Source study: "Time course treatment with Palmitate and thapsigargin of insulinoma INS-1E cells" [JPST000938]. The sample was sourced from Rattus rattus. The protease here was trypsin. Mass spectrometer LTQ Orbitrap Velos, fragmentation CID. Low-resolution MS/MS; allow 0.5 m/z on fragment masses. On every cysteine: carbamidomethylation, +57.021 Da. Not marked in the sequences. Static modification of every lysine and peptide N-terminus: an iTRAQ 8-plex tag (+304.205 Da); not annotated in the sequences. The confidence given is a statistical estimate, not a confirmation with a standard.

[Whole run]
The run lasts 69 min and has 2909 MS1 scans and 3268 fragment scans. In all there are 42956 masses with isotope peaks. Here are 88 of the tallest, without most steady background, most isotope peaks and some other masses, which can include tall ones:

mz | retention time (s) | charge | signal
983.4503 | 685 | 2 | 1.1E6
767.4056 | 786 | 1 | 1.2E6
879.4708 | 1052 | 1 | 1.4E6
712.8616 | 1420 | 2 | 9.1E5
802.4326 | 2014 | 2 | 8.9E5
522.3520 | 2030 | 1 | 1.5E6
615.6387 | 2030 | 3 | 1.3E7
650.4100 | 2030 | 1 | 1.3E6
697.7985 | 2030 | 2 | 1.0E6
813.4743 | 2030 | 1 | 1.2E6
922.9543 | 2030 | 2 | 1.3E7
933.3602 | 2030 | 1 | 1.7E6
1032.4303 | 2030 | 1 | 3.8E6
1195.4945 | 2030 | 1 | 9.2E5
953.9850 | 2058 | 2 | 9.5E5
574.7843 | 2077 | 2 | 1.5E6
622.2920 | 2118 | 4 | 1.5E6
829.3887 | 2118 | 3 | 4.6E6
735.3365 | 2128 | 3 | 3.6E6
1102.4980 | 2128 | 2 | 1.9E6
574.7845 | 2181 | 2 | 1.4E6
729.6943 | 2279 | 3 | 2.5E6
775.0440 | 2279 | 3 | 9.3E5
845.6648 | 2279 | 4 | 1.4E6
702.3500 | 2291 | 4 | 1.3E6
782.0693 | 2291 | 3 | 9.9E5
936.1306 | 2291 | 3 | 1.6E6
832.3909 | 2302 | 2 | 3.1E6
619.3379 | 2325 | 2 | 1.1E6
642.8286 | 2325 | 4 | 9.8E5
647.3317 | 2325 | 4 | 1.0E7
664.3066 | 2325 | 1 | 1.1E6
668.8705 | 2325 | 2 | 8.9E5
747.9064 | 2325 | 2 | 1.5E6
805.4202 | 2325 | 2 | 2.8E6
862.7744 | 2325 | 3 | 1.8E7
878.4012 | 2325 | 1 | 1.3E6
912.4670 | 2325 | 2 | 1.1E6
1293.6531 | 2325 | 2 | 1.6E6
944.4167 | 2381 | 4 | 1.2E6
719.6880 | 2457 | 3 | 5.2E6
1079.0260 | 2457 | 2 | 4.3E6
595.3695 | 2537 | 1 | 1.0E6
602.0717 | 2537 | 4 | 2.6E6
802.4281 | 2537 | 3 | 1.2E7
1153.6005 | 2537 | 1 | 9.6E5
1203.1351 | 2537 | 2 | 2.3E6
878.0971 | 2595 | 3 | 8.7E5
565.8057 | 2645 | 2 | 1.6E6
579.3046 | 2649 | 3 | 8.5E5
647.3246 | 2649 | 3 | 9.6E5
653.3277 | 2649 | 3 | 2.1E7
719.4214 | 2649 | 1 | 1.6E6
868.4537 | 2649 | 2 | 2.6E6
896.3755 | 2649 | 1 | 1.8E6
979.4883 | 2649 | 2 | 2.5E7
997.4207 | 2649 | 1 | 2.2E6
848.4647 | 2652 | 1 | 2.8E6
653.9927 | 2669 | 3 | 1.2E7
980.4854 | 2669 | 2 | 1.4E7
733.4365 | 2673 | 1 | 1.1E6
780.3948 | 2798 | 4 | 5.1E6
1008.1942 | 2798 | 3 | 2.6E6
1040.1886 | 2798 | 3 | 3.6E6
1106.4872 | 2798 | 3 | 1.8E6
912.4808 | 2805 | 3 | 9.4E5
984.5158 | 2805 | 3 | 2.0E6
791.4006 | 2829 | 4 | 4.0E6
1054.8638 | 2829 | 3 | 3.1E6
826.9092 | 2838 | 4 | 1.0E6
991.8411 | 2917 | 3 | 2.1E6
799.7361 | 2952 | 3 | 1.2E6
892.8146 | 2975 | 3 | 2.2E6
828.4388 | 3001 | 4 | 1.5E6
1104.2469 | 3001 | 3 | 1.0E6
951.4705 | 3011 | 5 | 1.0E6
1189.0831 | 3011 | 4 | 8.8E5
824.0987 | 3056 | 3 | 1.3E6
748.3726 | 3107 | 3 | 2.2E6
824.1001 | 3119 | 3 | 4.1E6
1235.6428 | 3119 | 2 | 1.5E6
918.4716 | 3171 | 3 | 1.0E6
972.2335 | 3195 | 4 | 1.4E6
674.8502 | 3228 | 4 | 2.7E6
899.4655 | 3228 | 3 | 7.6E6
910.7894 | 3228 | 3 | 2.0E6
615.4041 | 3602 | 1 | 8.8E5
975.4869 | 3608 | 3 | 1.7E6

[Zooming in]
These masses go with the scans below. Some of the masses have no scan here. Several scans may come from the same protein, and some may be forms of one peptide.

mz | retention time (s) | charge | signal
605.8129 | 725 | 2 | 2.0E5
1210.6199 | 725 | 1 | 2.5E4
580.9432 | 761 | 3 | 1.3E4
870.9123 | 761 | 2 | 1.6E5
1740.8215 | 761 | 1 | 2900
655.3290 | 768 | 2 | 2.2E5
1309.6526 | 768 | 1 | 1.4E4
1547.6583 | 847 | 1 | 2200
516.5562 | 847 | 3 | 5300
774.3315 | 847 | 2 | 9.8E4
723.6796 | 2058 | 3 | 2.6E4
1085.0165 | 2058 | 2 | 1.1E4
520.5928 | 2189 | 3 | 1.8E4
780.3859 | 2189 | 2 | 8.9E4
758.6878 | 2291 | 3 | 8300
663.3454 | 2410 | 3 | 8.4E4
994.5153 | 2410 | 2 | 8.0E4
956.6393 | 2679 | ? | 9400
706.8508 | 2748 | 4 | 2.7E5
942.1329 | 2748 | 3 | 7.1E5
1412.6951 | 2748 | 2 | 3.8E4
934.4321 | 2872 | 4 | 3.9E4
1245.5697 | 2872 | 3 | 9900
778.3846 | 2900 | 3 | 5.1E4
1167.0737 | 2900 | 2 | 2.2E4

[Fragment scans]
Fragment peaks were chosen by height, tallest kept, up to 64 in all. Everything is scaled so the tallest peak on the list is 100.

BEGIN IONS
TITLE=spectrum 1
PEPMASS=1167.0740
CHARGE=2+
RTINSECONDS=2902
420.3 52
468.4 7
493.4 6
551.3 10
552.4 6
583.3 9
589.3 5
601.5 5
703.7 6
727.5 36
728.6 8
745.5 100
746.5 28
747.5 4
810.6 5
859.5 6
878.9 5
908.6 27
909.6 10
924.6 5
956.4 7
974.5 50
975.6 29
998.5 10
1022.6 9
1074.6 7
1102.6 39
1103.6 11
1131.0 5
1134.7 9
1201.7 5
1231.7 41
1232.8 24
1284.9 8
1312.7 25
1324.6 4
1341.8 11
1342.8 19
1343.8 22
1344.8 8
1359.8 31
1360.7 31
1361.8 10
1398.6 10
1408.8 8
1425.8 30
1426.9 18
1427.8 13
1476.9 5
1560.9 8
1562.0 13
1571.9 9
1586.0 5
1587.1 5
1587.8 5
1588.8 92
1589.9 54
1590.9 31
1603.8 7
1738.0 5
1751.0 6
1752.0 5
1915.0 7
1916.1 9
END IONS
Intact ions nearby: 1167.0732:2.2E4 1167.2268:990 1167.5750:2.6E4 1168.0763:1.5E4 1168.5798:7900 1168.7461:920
Interpretation: DYFEDQPLLYPPGFDGR
Assignment confidence: near certain
Competing matches: -
Source protein: Probable tRNA(His) guanylyltransferase (Thg1l, Q5M965, Rattus norvegicus)
Ion assignments:
ion	m/z
b1	420.3
y5	551.3
b2	583.3
y7	745.5
y7 M+1	746.5
b4	859.5
y8	908.6
y8 M+1	909.6
b5-H2O	956.4
b5	974.5
b5 M+1	975.6
a6	1074.6
b6	1102.6
b6 M+1	1103.6
y10	1134.7
y11	1231.7
y11 M+1	1232.8
b8	1312.7
y12-H2O	1341.8
y12-NH3	1342.8
y12	1359.8
y12 M+1	1360.7
b9-NH3	1408.8
b9	1425.8
b9 M+1	1426.9
a10	1560.9
b10-NH3	1571.9
b10	1588.8
b10 M+1	1589.9
y14	1603.8
y15	1751.0
y15 M+1	1752.0

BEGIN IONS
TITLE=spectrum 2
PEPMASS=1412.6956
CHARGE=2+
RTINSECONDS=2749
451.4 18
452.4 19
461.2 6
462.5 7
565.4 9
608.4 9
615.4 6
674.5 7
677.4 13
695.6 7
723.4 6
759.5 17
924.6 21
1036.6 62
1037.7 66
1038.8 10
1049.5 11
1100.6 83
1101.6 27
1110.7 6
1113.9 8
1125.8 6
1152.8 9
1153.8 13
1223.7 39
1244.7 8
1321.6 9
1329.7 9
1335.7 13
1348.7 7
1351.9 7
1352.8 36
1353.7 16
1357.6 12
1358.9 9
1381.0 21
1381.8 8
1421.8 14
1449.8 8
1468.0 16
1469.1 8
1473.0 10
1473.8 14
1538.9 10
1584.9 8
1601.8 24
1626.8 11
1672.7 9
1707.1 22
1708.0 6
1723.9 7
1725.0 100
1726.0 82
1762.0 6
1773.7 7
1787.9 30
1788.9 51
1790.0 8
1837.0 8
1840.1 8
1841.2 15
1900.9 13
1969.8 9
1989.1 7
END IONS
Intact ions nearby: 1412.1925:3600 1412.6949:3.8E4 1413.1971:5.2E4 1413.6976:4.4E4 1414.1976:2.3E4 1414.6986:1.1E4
Interpretation: M(ox)YGSPEDGSIDEADLSCILK
Assignment confidence: near certain
Competing matches: -
Source protein: Lysophosphatidylcholine acyltransferase 1 (Lpcat1, Q1HAQ0, Rattus norvegicus)
Ion assignments:
ion	m/z
y1	451.4
b1	452.4
b2	615.4
b4	759.5
y5	924.6
y6	1037.7
y6 M+1	1038.8
b7	1100.6
b7 M+1	1101.6
y7	1152.8
y8	1223.7
b9	1244.7
y9	1352.8
y9 M+1	1353.7
b10	1357.6
y10-H2O	1449.8
y10	1468.0
y10 M+1	1469.1
b12	1601.8
b13	1672.7
y13	1725.0
y13 M+1	1726.0
b14	1787.9
y14	1840.1
b15	1900.9

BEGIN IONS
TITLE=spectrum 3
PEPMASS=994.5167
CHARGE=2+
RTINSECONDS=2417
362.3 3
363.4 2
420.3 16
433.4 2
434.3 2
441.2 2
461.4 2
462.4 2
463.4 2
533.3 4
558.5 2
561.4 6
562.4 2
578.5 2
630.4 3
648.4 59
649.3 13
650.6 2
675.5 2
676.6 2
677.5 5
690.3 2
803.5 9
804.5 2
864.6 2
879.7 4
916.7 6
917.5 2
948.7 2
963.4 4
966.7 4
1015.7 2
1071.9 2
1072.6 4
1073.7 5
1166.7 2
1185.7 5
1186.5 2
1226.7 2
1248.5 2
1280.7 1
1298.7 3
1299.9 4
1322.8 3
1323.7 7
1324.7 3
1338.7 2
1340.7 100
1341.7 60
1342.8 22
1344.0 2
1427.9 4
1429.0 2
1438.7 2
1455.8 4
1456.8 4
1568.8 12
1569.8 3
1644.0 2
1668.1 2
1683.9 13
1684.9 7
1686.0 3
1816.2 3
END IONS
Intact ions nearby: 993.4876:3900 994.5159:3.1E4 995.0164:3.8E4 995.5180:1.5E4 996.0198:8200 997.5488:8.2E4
Interpretation: DLDPNNVIIEQEER
Assignment confidence: near certain
Competing matches: -
Source protein: Zinc finger CCHC domain-containing protein 17 (Zcchc17, A6ISP0, Rattus norvegicus)
Ion assignments:
ion	m/z
b1	420.3
y3	433.4
b2	533.3
y4	561.4
y4 M+1	562.4
b3-H2O	630.4
b3	648.4
b3 M+1	649.3
y5	690.3
y6	803.5
y6 M+1	804.5
b7	1072.6
b8	1185.7
b8 M+1	1186.5
b9-H2O	1280.7
b9	1298.7
y11-H2O	1322.8
y11-NH3	1323.7
y11-NH3 M+1	1324.7
y11	1340.7
y11 M+1	1341.7
b10	1427.9
b10 M+1	1429.0
y12	1455.8
y12 M+1	1456.8
y13	1568.8
y13 M+1	1569.8
b12	1684.9
b12 M+1	1686.0

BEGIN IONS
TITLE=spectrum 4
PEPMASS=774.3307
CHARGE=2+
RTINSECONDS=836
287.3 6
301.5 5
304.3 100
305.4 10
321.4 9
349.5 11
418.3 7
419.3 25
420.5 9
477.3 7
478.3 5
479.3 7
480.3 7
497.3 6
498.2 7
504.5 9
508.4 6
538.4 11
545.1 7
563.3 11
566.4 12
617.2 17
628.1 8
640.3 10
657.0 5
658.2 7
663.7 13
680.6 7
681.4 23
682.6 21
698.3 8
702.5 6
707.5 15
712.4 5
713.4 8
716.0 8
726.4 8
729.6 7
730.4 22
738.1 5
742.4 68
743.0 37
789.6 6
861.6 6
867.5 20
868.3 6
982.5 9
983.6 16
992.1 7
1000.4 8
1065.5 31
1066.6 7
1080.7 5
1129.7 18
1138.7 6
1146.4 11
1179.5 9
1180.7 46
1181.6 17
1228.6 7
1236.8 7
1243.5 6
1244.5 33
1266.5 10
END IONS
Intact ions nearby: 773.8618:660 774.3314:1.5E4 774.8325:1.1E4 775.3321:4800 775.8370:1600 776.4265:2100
Interpretation: NFGEDM(ox)DDER
Assignment confidence: very likely
Competing matches: -
Source protein: Polyadenylate-binding protein 1 (Pabpc1, Q9EPH8, Rattus norvegicus)
Ion assignments:
ion	m/z
y2-NH3	287.3
y2	304.3
y3 or b1	419.3
a2	538.4
b2	566.4
y5	681.4
b5	867.5
b5 M+1	868.3
y8	982.5
b7 or y9	1129.7
b8	1244.5

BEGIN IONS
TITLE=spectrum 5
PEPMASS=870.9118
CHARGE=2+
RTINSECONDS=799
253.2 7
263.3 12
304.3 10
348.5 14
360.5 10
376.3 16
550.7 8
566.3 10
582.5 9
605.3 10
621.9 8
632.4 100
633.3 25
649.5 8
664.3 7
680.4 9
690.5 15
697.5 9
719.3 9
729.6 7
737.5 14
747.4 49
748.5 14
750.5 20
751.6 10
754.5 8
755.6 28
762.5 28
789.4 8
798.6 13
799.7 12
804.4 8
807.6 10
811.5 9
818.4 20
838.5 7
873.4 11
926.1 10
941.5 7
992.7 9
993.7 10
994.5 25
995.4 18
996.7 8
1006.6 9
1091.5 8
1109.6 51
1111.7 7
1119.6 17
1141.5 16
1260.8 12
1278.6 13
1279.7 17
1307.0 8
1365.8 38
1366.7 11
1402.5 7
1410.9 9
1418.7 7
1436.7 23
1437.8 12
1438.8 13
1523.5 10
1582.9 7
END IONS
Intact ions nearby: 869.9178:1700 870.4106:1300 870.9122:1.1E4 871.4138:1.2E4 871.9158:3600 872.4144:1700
Interpretation: ASGTEEDDSELQR
Assignment confidence: near certain
Competing matches: -
Source protein: Nuclear cap-binding protein subunit 3 (Ncbp3, D3ZXL5, Rattus norvegicus)
Ion assignments:
ion	m/z
b1	376.3
y5	632.4
y5 M+1	633.3
y6-H2O	729.6
y6	747.4
y6 M+1	748.5
b5	750.5
b5 M+1	751.6
b7	994.5
b7 M+1	995.4
b8-H2O	1091.5
b8	1109.6
y11	1278.6
y12	1365.8
y12 M+1	1366.7
b11	1438.8

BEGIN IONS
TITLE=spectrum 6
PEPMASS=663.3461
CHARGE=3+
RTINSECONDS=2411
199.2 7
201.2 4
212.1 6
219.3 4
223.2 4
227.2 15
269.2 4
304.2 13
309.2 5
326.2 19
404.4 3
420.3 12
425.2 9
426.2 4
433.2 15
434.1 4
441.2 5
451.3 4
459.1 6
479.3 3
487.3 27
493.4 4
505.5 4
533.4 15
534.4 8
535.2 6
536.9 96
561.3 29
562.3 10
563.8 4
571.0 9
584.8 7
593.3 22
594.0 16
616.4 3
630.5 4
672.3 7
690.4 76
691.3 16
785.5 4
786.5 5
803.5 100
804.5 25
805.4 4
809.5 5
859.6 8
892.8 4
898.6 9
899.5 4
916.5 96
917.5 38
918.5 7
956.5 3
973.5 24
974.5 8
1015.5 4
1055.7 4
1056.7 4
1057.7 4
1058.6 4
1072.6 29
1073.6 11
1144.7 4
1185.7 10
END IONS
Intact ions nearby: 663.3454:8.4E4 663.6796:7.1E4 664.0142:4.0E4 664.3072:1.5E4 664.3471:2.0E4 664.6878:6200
Same neutral mass as scan 3, at another charge and at about the same time. The peaks in common include scan 3's b1, b2, b7, b8, y3, y4, y5 and y6.
Interpretation: DLDPNNVIIEQEER
Assignment confidence: near certain
Competing matches: -
Source protein: Zinc finger CCHC domain-containing protein 17 (Zcchc17, A6ISP0, Rattus norvegicus)
Ion assignments:
ion	m/z
y2	304.2
b1	420.3
y3	433.2
y3 M+1	434.1
b6++	487.3
b2	533.4
b7++	536.9
y4	561.3
y4 M+1	562.3
b8++	593.3
b3-H2O	630.5
y5-H2O	672.3
y5	690.4
y5 M+1	691.3
y6	803.5
y6 M+1	804.5
b5	859.6
b13-H2O++ or y7-H2O	898.6
y7	916.5
y7 M+1	917.5
b6-NH3	956.5
b6	973.5
b6 M+1	974.5
y8	1015.5
b7	1072.6
b7 M+1	1073.6
b8	1185.7

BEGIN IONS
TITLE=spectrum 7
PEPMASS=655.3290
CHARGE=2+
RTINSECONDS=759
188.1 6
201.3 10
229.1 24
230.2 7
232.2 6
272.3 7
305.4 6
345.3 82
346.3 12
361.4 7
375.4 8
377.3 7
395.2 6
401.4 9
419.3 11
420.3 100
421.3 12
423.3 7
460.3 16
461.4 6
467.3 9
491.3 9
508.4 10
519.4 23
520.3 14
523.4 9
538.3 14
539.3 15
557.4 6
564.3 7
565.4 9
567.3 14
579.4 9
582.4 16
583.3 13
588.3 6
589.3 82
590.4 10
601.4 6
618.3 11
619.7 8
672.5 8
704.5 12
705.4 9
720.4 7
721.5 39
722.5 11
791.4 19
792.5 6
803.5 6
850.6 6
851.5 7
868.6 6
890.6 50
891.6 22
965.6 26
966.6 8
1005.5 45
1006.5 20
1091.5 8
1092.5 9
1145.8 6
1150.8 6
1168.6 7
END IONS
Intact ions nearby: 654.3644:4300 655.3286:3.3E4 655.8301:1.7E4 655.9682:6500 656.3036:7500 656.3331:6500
Interpretation: DVSDEDVAR
Assignment confidence: near certain
Competing matches: -
Source protein: Vacuolar protein sorting-associated protein 16 homolog (Vps16, A6HQ90, Rattus norvegicus)
Ion assignments:
ion	m/z
y2-NH3	229.1
y3	345.3
b1	420.3
b1 M+1	421.3
y4	460.3
y4 M+1	461.4
a2	491.3
b2	519.4
b3-H2O	588.3
y5	589.3
y5 M+1	590.4
y6	704.5
b4	721.5
b4 M+1	722.5
y7	791.4
y7 M+1	792.5
b5	850.6
y8	890.6
y8 M+1	891.6
b6	965.6
b6 M+1	966.6

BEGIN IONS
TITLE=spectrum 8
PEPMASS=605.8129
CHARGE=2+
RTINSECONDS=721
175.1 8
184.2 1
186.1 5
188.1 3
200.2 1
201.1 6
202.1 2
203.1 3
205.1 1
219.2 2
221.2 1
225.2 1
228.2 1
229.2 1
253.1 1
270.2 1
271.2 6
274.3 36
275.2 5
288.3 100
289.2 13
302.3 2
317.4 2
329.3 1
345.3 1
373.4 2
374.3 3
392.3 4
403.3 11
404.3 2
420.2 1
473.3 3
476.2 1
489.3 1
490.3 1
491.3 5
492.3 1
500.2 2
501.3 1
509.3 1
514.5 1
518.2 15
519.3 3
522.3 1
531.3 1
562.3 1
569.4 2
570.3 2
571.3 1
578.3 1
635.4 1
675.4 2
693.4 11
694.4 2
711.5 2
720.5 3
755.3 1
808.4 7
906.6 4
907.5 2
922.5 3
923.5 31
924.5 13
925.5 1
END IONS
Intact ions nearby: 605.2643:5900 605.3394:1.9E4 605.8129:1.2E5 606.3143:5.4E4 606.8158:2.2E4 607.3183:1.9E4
Interpretation: SVSDN(deam)DIR
Assignment confidence: near certain
Competing matches: -
Source protein: Transitional endoplasmic reticulum ATPase (Vcp, P46462, Rattus norvegicus)
Ion assignments:
ion	m/z
y1	175.1
y2-NH3	271.2
y2	288.3
b1	392.3
y3	403.3
y3 M+1	404.3
b2-H2O	473.3
b2	491.3
b2 M+1	492.3
y4	518.2
y4 M+1	519.3
b4	693.4
b4 M+1	694.4
y6	720.5
b5	808.4
b6-NH3	906.6
b6-NH3 M+1	907.5
b6	923.5
b6 M+1	924.5

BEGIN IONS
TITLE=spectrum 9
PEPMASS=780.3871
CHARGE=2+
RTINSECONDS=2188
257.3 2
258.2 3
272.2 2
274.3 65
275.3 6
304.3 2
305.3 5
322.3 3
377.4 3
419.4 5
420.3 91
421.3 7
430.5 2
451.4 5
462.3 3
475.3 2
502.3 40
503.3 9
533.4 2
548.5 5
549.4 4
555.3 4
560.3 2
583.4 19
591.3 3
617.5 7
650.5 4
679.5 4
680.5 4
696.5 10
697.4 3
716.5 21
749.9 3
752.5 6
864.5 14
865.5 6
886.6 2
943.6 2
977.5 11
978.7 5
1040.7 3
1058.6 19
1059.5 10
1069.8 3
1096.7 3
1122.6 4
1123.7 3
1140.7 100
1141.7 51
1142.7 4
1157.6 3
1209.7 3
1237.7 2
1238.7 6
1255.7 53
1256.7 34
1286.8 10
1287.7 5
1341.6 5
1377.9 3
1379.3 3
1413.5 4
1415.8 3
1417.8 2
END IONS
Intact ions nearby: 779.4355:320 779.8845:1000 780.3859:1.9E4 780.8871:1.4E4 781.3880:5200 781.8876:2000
Interpretation: N(deam)YLSCDVEVR
Assignment confidence: near certain
Competing matches: -
Source protein: Glycerol-3-phosphate dehydrogenase, mitochondrial (Gpd2, P35571, Rattus norvegicus)
Ion assignments:
ion	m/z
y2-NH3	257.3
y2	274.3
b1	420.3
b1 M+1	421.3
y4	502.3
y4 M+1	503.3
a2	555.3
b2	583.4
y5	617.5
b3-NH3	679.5
b3	696.5
b3 M+1	697.4
y7	864.5
y7 M+1	865.5
b5	943.6
y8	977.5
b6-H2O	1040.7
b6	1058.6
b6 M+1	1059.5
y9-H2O	1122.6
y9-H2O M+1	1123.7
y9	1140.7
y9 M+1	1141.7
b7	1157.6
b8	1286.8
b8 M+1	1287.7

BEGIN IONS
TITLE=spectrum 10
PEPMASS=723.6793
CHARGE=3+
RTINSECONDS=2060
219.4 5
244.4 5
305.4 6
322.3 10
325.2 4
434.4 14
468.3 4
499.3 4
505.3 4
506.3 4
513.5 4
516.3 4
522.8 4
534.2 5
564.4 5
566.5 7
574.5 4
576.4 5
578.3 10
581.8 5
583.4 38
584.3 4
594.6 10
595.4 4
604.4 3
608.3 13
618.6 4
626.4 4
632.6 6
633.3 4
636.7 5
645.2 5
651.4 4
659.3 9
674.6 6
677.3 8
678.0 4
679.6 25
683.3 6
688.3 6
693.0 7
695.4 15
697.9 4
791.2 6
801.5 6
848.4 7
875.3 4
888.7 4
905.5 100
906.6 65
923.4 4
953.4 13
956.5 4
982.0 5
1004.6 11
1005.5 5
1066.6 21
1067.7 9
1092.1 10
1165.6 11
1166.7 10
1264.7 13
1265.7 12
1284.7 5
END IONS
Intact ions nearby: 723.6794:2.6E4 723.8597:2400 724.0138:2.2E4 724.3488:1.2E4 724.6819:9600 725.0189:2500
Interpretation: M(ox)AEGDELVVPETSDNSR
Assignment confidence: very likely
Competing matches: -
Source protein: Serine/threonine-protein kinase MRCK alpha (Cdc42bpa, O54874, Rattus norvegicus)
Ion assignments:
ion	m/z
b2-H2O	505.3
y5	578.3
b8++	583.4
y6	679.6
y8	905.5
y8 M+1	906.6
b6	953.4
y9	1004.6
y9 M+1	1005.5
b7	1066.6
b7 M+1	1067.7
b8	1165.6
b8 M+1	1166.7
b9	1264.7
b9 M+1	1265.7

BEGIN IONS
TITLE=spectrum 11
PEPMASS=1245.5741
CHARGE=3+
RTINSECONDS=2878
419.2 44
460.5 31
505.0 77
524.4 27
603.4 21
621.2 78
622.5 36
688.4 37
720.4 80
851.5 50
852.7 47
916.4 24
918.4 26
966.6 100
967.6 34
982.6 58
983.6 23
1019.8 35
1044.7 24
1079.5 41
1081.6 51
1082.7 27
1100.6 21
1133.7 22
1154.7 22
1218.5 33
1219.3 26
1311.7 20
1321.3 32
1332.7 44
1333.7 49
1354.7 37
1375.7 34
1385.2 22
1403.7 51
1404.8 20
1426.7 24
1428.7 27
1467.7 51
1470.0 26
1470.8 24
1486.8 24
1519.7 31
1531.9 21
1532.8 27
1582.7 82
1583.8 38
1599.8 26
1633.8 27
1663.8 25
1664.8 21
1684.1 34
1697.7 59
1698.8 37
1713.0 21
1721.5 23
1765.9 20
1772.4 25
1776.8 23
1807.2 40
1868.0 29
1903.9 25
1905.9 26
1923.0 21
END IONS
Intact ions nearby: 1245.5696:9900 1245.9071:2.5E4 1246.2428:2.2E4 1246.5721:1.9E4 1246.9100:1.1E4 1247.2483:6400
Interpretation: NSDVM(ox)DCVILDDGGFLLM(ox)ANHDDYTNQIGR
Assignment confidence: near certain
Competing matches: -
Source protein: Voltage-dependent calcium channel subunit alpha-2/delta-1 (Cacna2d1, P54290, Rattus norvegicus)
Ion assignments:
ion	m/z
b1	419.2
b3-H2O	603.4
b3	621.2
y6	688.4
b4	720.4
y7	851.5
y8	966.6
y8 M+1	967.6
y18++	1019.8
y9	1081.6
y9 M+1	1082.7
y10	1218.5
y11	1332.7
b9	1354.7
b22++	1385.2
y12	1403.7
y12 M+1	1404.8
b10	1467.7
b11	1582.7
b11 M+1	1583.8
y14	1663.8
y14 M+1	1664.8
b12	1697.7
b12 M+1	1698.8
y15	1776.8
y16-H2O	1905.9

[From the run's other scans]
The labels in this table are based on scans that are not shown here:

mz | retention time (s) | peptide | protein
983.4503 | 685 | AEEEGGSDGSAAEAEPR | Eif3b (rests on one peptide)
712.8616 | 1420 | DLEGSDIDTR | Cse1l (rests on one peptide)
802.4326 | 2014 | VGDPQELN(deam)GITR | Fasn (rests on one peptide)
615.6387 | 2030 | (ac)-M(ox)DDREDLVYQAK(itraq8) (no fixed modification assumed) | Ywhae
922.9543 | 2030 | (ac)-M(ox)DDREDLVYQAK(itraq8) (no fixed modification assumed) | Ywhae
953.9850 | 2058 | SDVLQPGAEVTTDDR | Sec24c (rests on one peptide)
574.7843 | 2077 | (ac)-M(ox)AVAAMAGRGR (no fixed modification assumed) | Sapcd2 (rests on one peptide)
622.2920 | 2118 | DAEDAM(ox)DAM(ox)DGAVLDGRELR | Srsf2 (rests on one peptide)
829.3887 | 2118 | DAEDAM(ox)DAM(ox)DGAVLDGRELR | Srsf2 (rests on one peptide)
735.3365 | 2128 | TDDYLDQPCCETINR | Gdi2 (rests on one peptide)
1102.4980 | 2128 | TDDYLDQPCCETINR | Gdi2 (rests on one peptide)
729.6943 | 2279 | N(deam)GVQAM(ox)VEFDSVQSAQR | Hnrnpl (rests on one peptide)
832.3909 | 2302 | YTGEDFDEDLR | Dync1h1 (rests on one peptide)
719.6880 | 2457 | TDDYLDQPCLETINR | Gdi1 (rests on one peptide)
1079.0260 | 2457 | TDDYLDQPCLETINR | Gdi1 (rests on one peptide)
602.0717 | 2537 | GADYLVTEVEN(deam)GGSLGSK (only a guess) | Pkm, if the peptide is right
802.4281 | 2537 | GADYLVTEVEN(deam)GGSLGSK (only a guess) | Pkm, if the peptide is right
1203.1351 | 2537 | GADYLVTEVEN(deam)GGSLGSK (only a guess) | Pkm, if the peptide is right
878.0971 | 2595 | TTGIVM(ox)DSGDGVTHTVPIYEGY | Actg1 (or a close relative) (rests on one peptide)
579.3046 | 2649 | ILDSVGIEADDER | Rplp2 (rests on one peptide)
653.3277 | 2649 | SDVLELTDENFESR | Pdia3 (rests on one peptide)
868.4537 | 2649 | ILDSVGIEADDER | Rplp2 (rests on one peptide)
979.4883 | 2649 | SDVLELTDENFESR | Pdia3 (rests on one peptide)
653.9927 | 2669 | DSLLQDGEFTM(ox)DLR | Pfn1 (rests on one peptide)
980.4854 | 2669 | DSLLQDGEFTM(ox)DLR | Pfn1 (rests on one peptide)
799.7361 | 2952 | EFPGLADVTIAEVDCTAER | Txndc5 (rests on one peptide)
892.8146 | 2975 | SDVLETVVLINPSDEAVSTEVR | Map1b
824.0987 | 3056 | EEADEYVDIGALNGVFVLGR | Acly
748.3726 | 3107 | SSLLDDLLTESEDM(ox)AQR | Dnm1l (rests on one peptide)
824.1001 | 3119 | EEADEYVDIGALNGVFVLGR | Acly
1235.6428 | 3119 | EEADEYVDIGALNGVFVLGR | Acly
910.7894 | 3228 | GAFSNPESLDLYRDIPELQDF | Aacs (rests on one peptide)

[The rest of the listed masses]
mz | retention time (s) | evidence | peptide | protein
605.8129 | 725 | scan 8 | SVSDN(deam)DIR | Vcp
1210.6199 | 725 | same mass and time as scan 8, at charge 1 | SVSDN(deam)DIR | Vcp
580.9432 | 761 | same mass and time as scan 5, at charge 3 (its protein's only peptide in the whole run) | ASGTEEDDSELQR | Ncbp3 (rests on one peptide)
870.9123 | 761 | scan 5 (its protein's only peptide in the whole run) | ASGTEEDDSELQR | Ncbp3 (rests on one peptide)
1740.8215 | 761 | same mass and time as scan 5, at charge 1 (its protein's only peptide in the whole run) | ASGTEEDDSELQR | Ncbp3 (rests on one peptide)
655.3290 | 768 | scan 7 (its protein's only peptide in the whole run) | DVSDEDVAR | Vps16 (rests on one peptide)
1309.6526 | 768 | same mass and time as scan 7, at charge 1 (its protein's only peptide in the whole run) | DVSDEDVAR | Vps16 (rests on one peptide)
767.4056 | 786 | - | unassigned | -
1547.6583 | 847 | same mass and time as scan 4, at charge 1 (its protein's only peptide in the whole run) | NFGEDM(ox)DDER | Pabpc1 (rests on one peptide)
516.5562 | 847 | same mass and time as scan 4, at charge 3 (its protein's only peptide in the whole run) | NFGEDM(ox)DDER | Pabpc1 (rests on one peptide)
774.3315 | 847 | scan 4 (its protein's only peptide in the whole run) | NFGEDM(ox)DDER | Pabpc1 (rests on one peptide)
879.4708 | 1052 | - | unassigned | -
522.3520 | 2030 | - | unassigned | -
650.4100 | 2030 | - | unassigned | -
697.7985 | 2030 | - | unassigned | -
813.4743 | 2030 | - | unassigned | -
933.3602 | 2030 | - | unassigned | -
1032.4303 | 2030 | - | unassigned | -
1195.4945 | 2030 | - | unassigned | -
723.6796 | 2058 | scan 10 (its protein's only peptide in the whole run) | M(ox)AEGDELVVPETSDNSR | Cdc42bpa (rests on one peptide)
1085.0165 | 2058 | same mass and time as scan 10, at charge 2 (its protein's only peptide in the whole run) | M(ox)AEGDELVVPETSDNSR | Cdc42bpa (rests on one peptide)
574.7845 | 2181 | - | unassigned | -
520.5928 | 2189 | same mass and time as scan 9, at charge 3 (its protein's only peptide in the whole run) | N(deam)YLSCDVEVR | Gpd2 (rests on one peptide)
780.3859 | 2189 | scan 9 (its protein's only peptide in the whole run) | N(deam)YLSCDVEVR | Gpd2 (rests on one peptide)
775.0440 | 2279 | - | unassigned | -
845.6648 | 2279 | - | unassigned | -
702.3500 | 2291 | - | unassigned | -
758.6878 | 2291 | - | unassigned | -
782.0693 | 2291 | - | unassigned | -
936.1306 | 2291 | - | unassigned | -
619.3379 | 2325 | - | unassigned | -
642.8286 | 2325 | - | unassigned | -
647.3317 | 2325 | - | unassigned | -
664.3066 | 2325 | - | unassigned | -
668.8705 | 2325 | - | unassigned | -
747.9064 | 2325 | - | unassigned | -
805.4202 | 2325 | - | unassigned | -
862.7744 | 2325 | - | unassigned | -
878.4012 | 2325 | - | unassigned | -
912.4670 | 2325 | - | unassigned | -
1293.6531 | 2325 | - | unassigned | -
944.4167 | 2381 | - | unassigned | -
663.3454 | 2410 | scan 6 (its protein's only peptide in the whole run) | DLDPNNVIIEQEER | Zcchc17 (rests on one peptide)
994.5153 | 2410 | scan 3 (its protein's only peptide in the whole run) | DLDPNNVIIEQEER | Zcchc17 (rests on one peptide)
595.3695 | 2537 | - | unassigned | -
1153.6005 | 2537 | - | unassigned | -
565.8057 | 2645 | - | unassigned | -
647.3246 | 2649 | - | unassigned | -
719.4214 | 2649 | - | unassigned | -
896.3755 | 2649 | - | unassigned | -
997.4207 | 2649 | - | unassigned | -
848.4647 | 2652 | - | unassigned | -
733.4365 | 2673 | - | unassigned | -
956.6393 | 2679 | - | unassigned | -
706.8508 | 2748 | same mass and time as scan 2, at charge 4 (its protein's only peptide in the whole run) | M(ox)YGSPEDGSIDEADLSCILK | Lpcat1 (rests on one peptide)
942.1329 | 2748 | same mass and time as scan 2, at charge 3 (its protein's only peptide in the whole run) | M(ox)YGSPEDGSIDEADLSCILK | Lpcat1 (rests on one peptide)
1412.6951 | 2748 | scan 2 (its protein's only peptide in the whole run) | M(ox)YGSPEDGSIDEADLSCILK | Lpcat1 (rests on one peptide)
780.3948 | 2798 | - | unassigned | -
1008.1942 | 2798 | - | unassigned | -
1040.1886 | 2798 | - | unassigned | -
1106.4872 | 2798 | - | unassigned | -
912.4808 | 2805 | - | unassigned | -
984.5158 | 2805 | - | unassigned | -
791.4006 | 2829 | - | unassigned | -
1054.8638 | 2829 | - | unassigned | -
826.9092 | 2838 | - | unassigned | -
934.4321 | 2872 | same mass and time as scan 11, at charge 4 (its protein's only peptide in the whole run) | NSDVM(ox)DCVILDDGGFLLM(ox)ANHDDYTNQIGR | Cacna2d1 (rests on one peptide)
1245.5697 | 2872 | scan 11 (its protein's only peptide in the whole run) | NSDVM(ox)DCVILDDGGFLLM(ox)ANHDDYTNQIGR | Cacna2d1 (rests on one peptide)
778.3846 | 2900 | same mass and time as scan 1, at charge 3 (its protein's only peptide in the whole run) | DYFEDQPLLYPPGFDGR | Thg1l (rests on one peptide)
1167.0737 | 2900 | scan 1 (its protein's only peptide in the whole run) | DYFEDQPLLYPPGFDGR | Thg1l (rests on one peptide)
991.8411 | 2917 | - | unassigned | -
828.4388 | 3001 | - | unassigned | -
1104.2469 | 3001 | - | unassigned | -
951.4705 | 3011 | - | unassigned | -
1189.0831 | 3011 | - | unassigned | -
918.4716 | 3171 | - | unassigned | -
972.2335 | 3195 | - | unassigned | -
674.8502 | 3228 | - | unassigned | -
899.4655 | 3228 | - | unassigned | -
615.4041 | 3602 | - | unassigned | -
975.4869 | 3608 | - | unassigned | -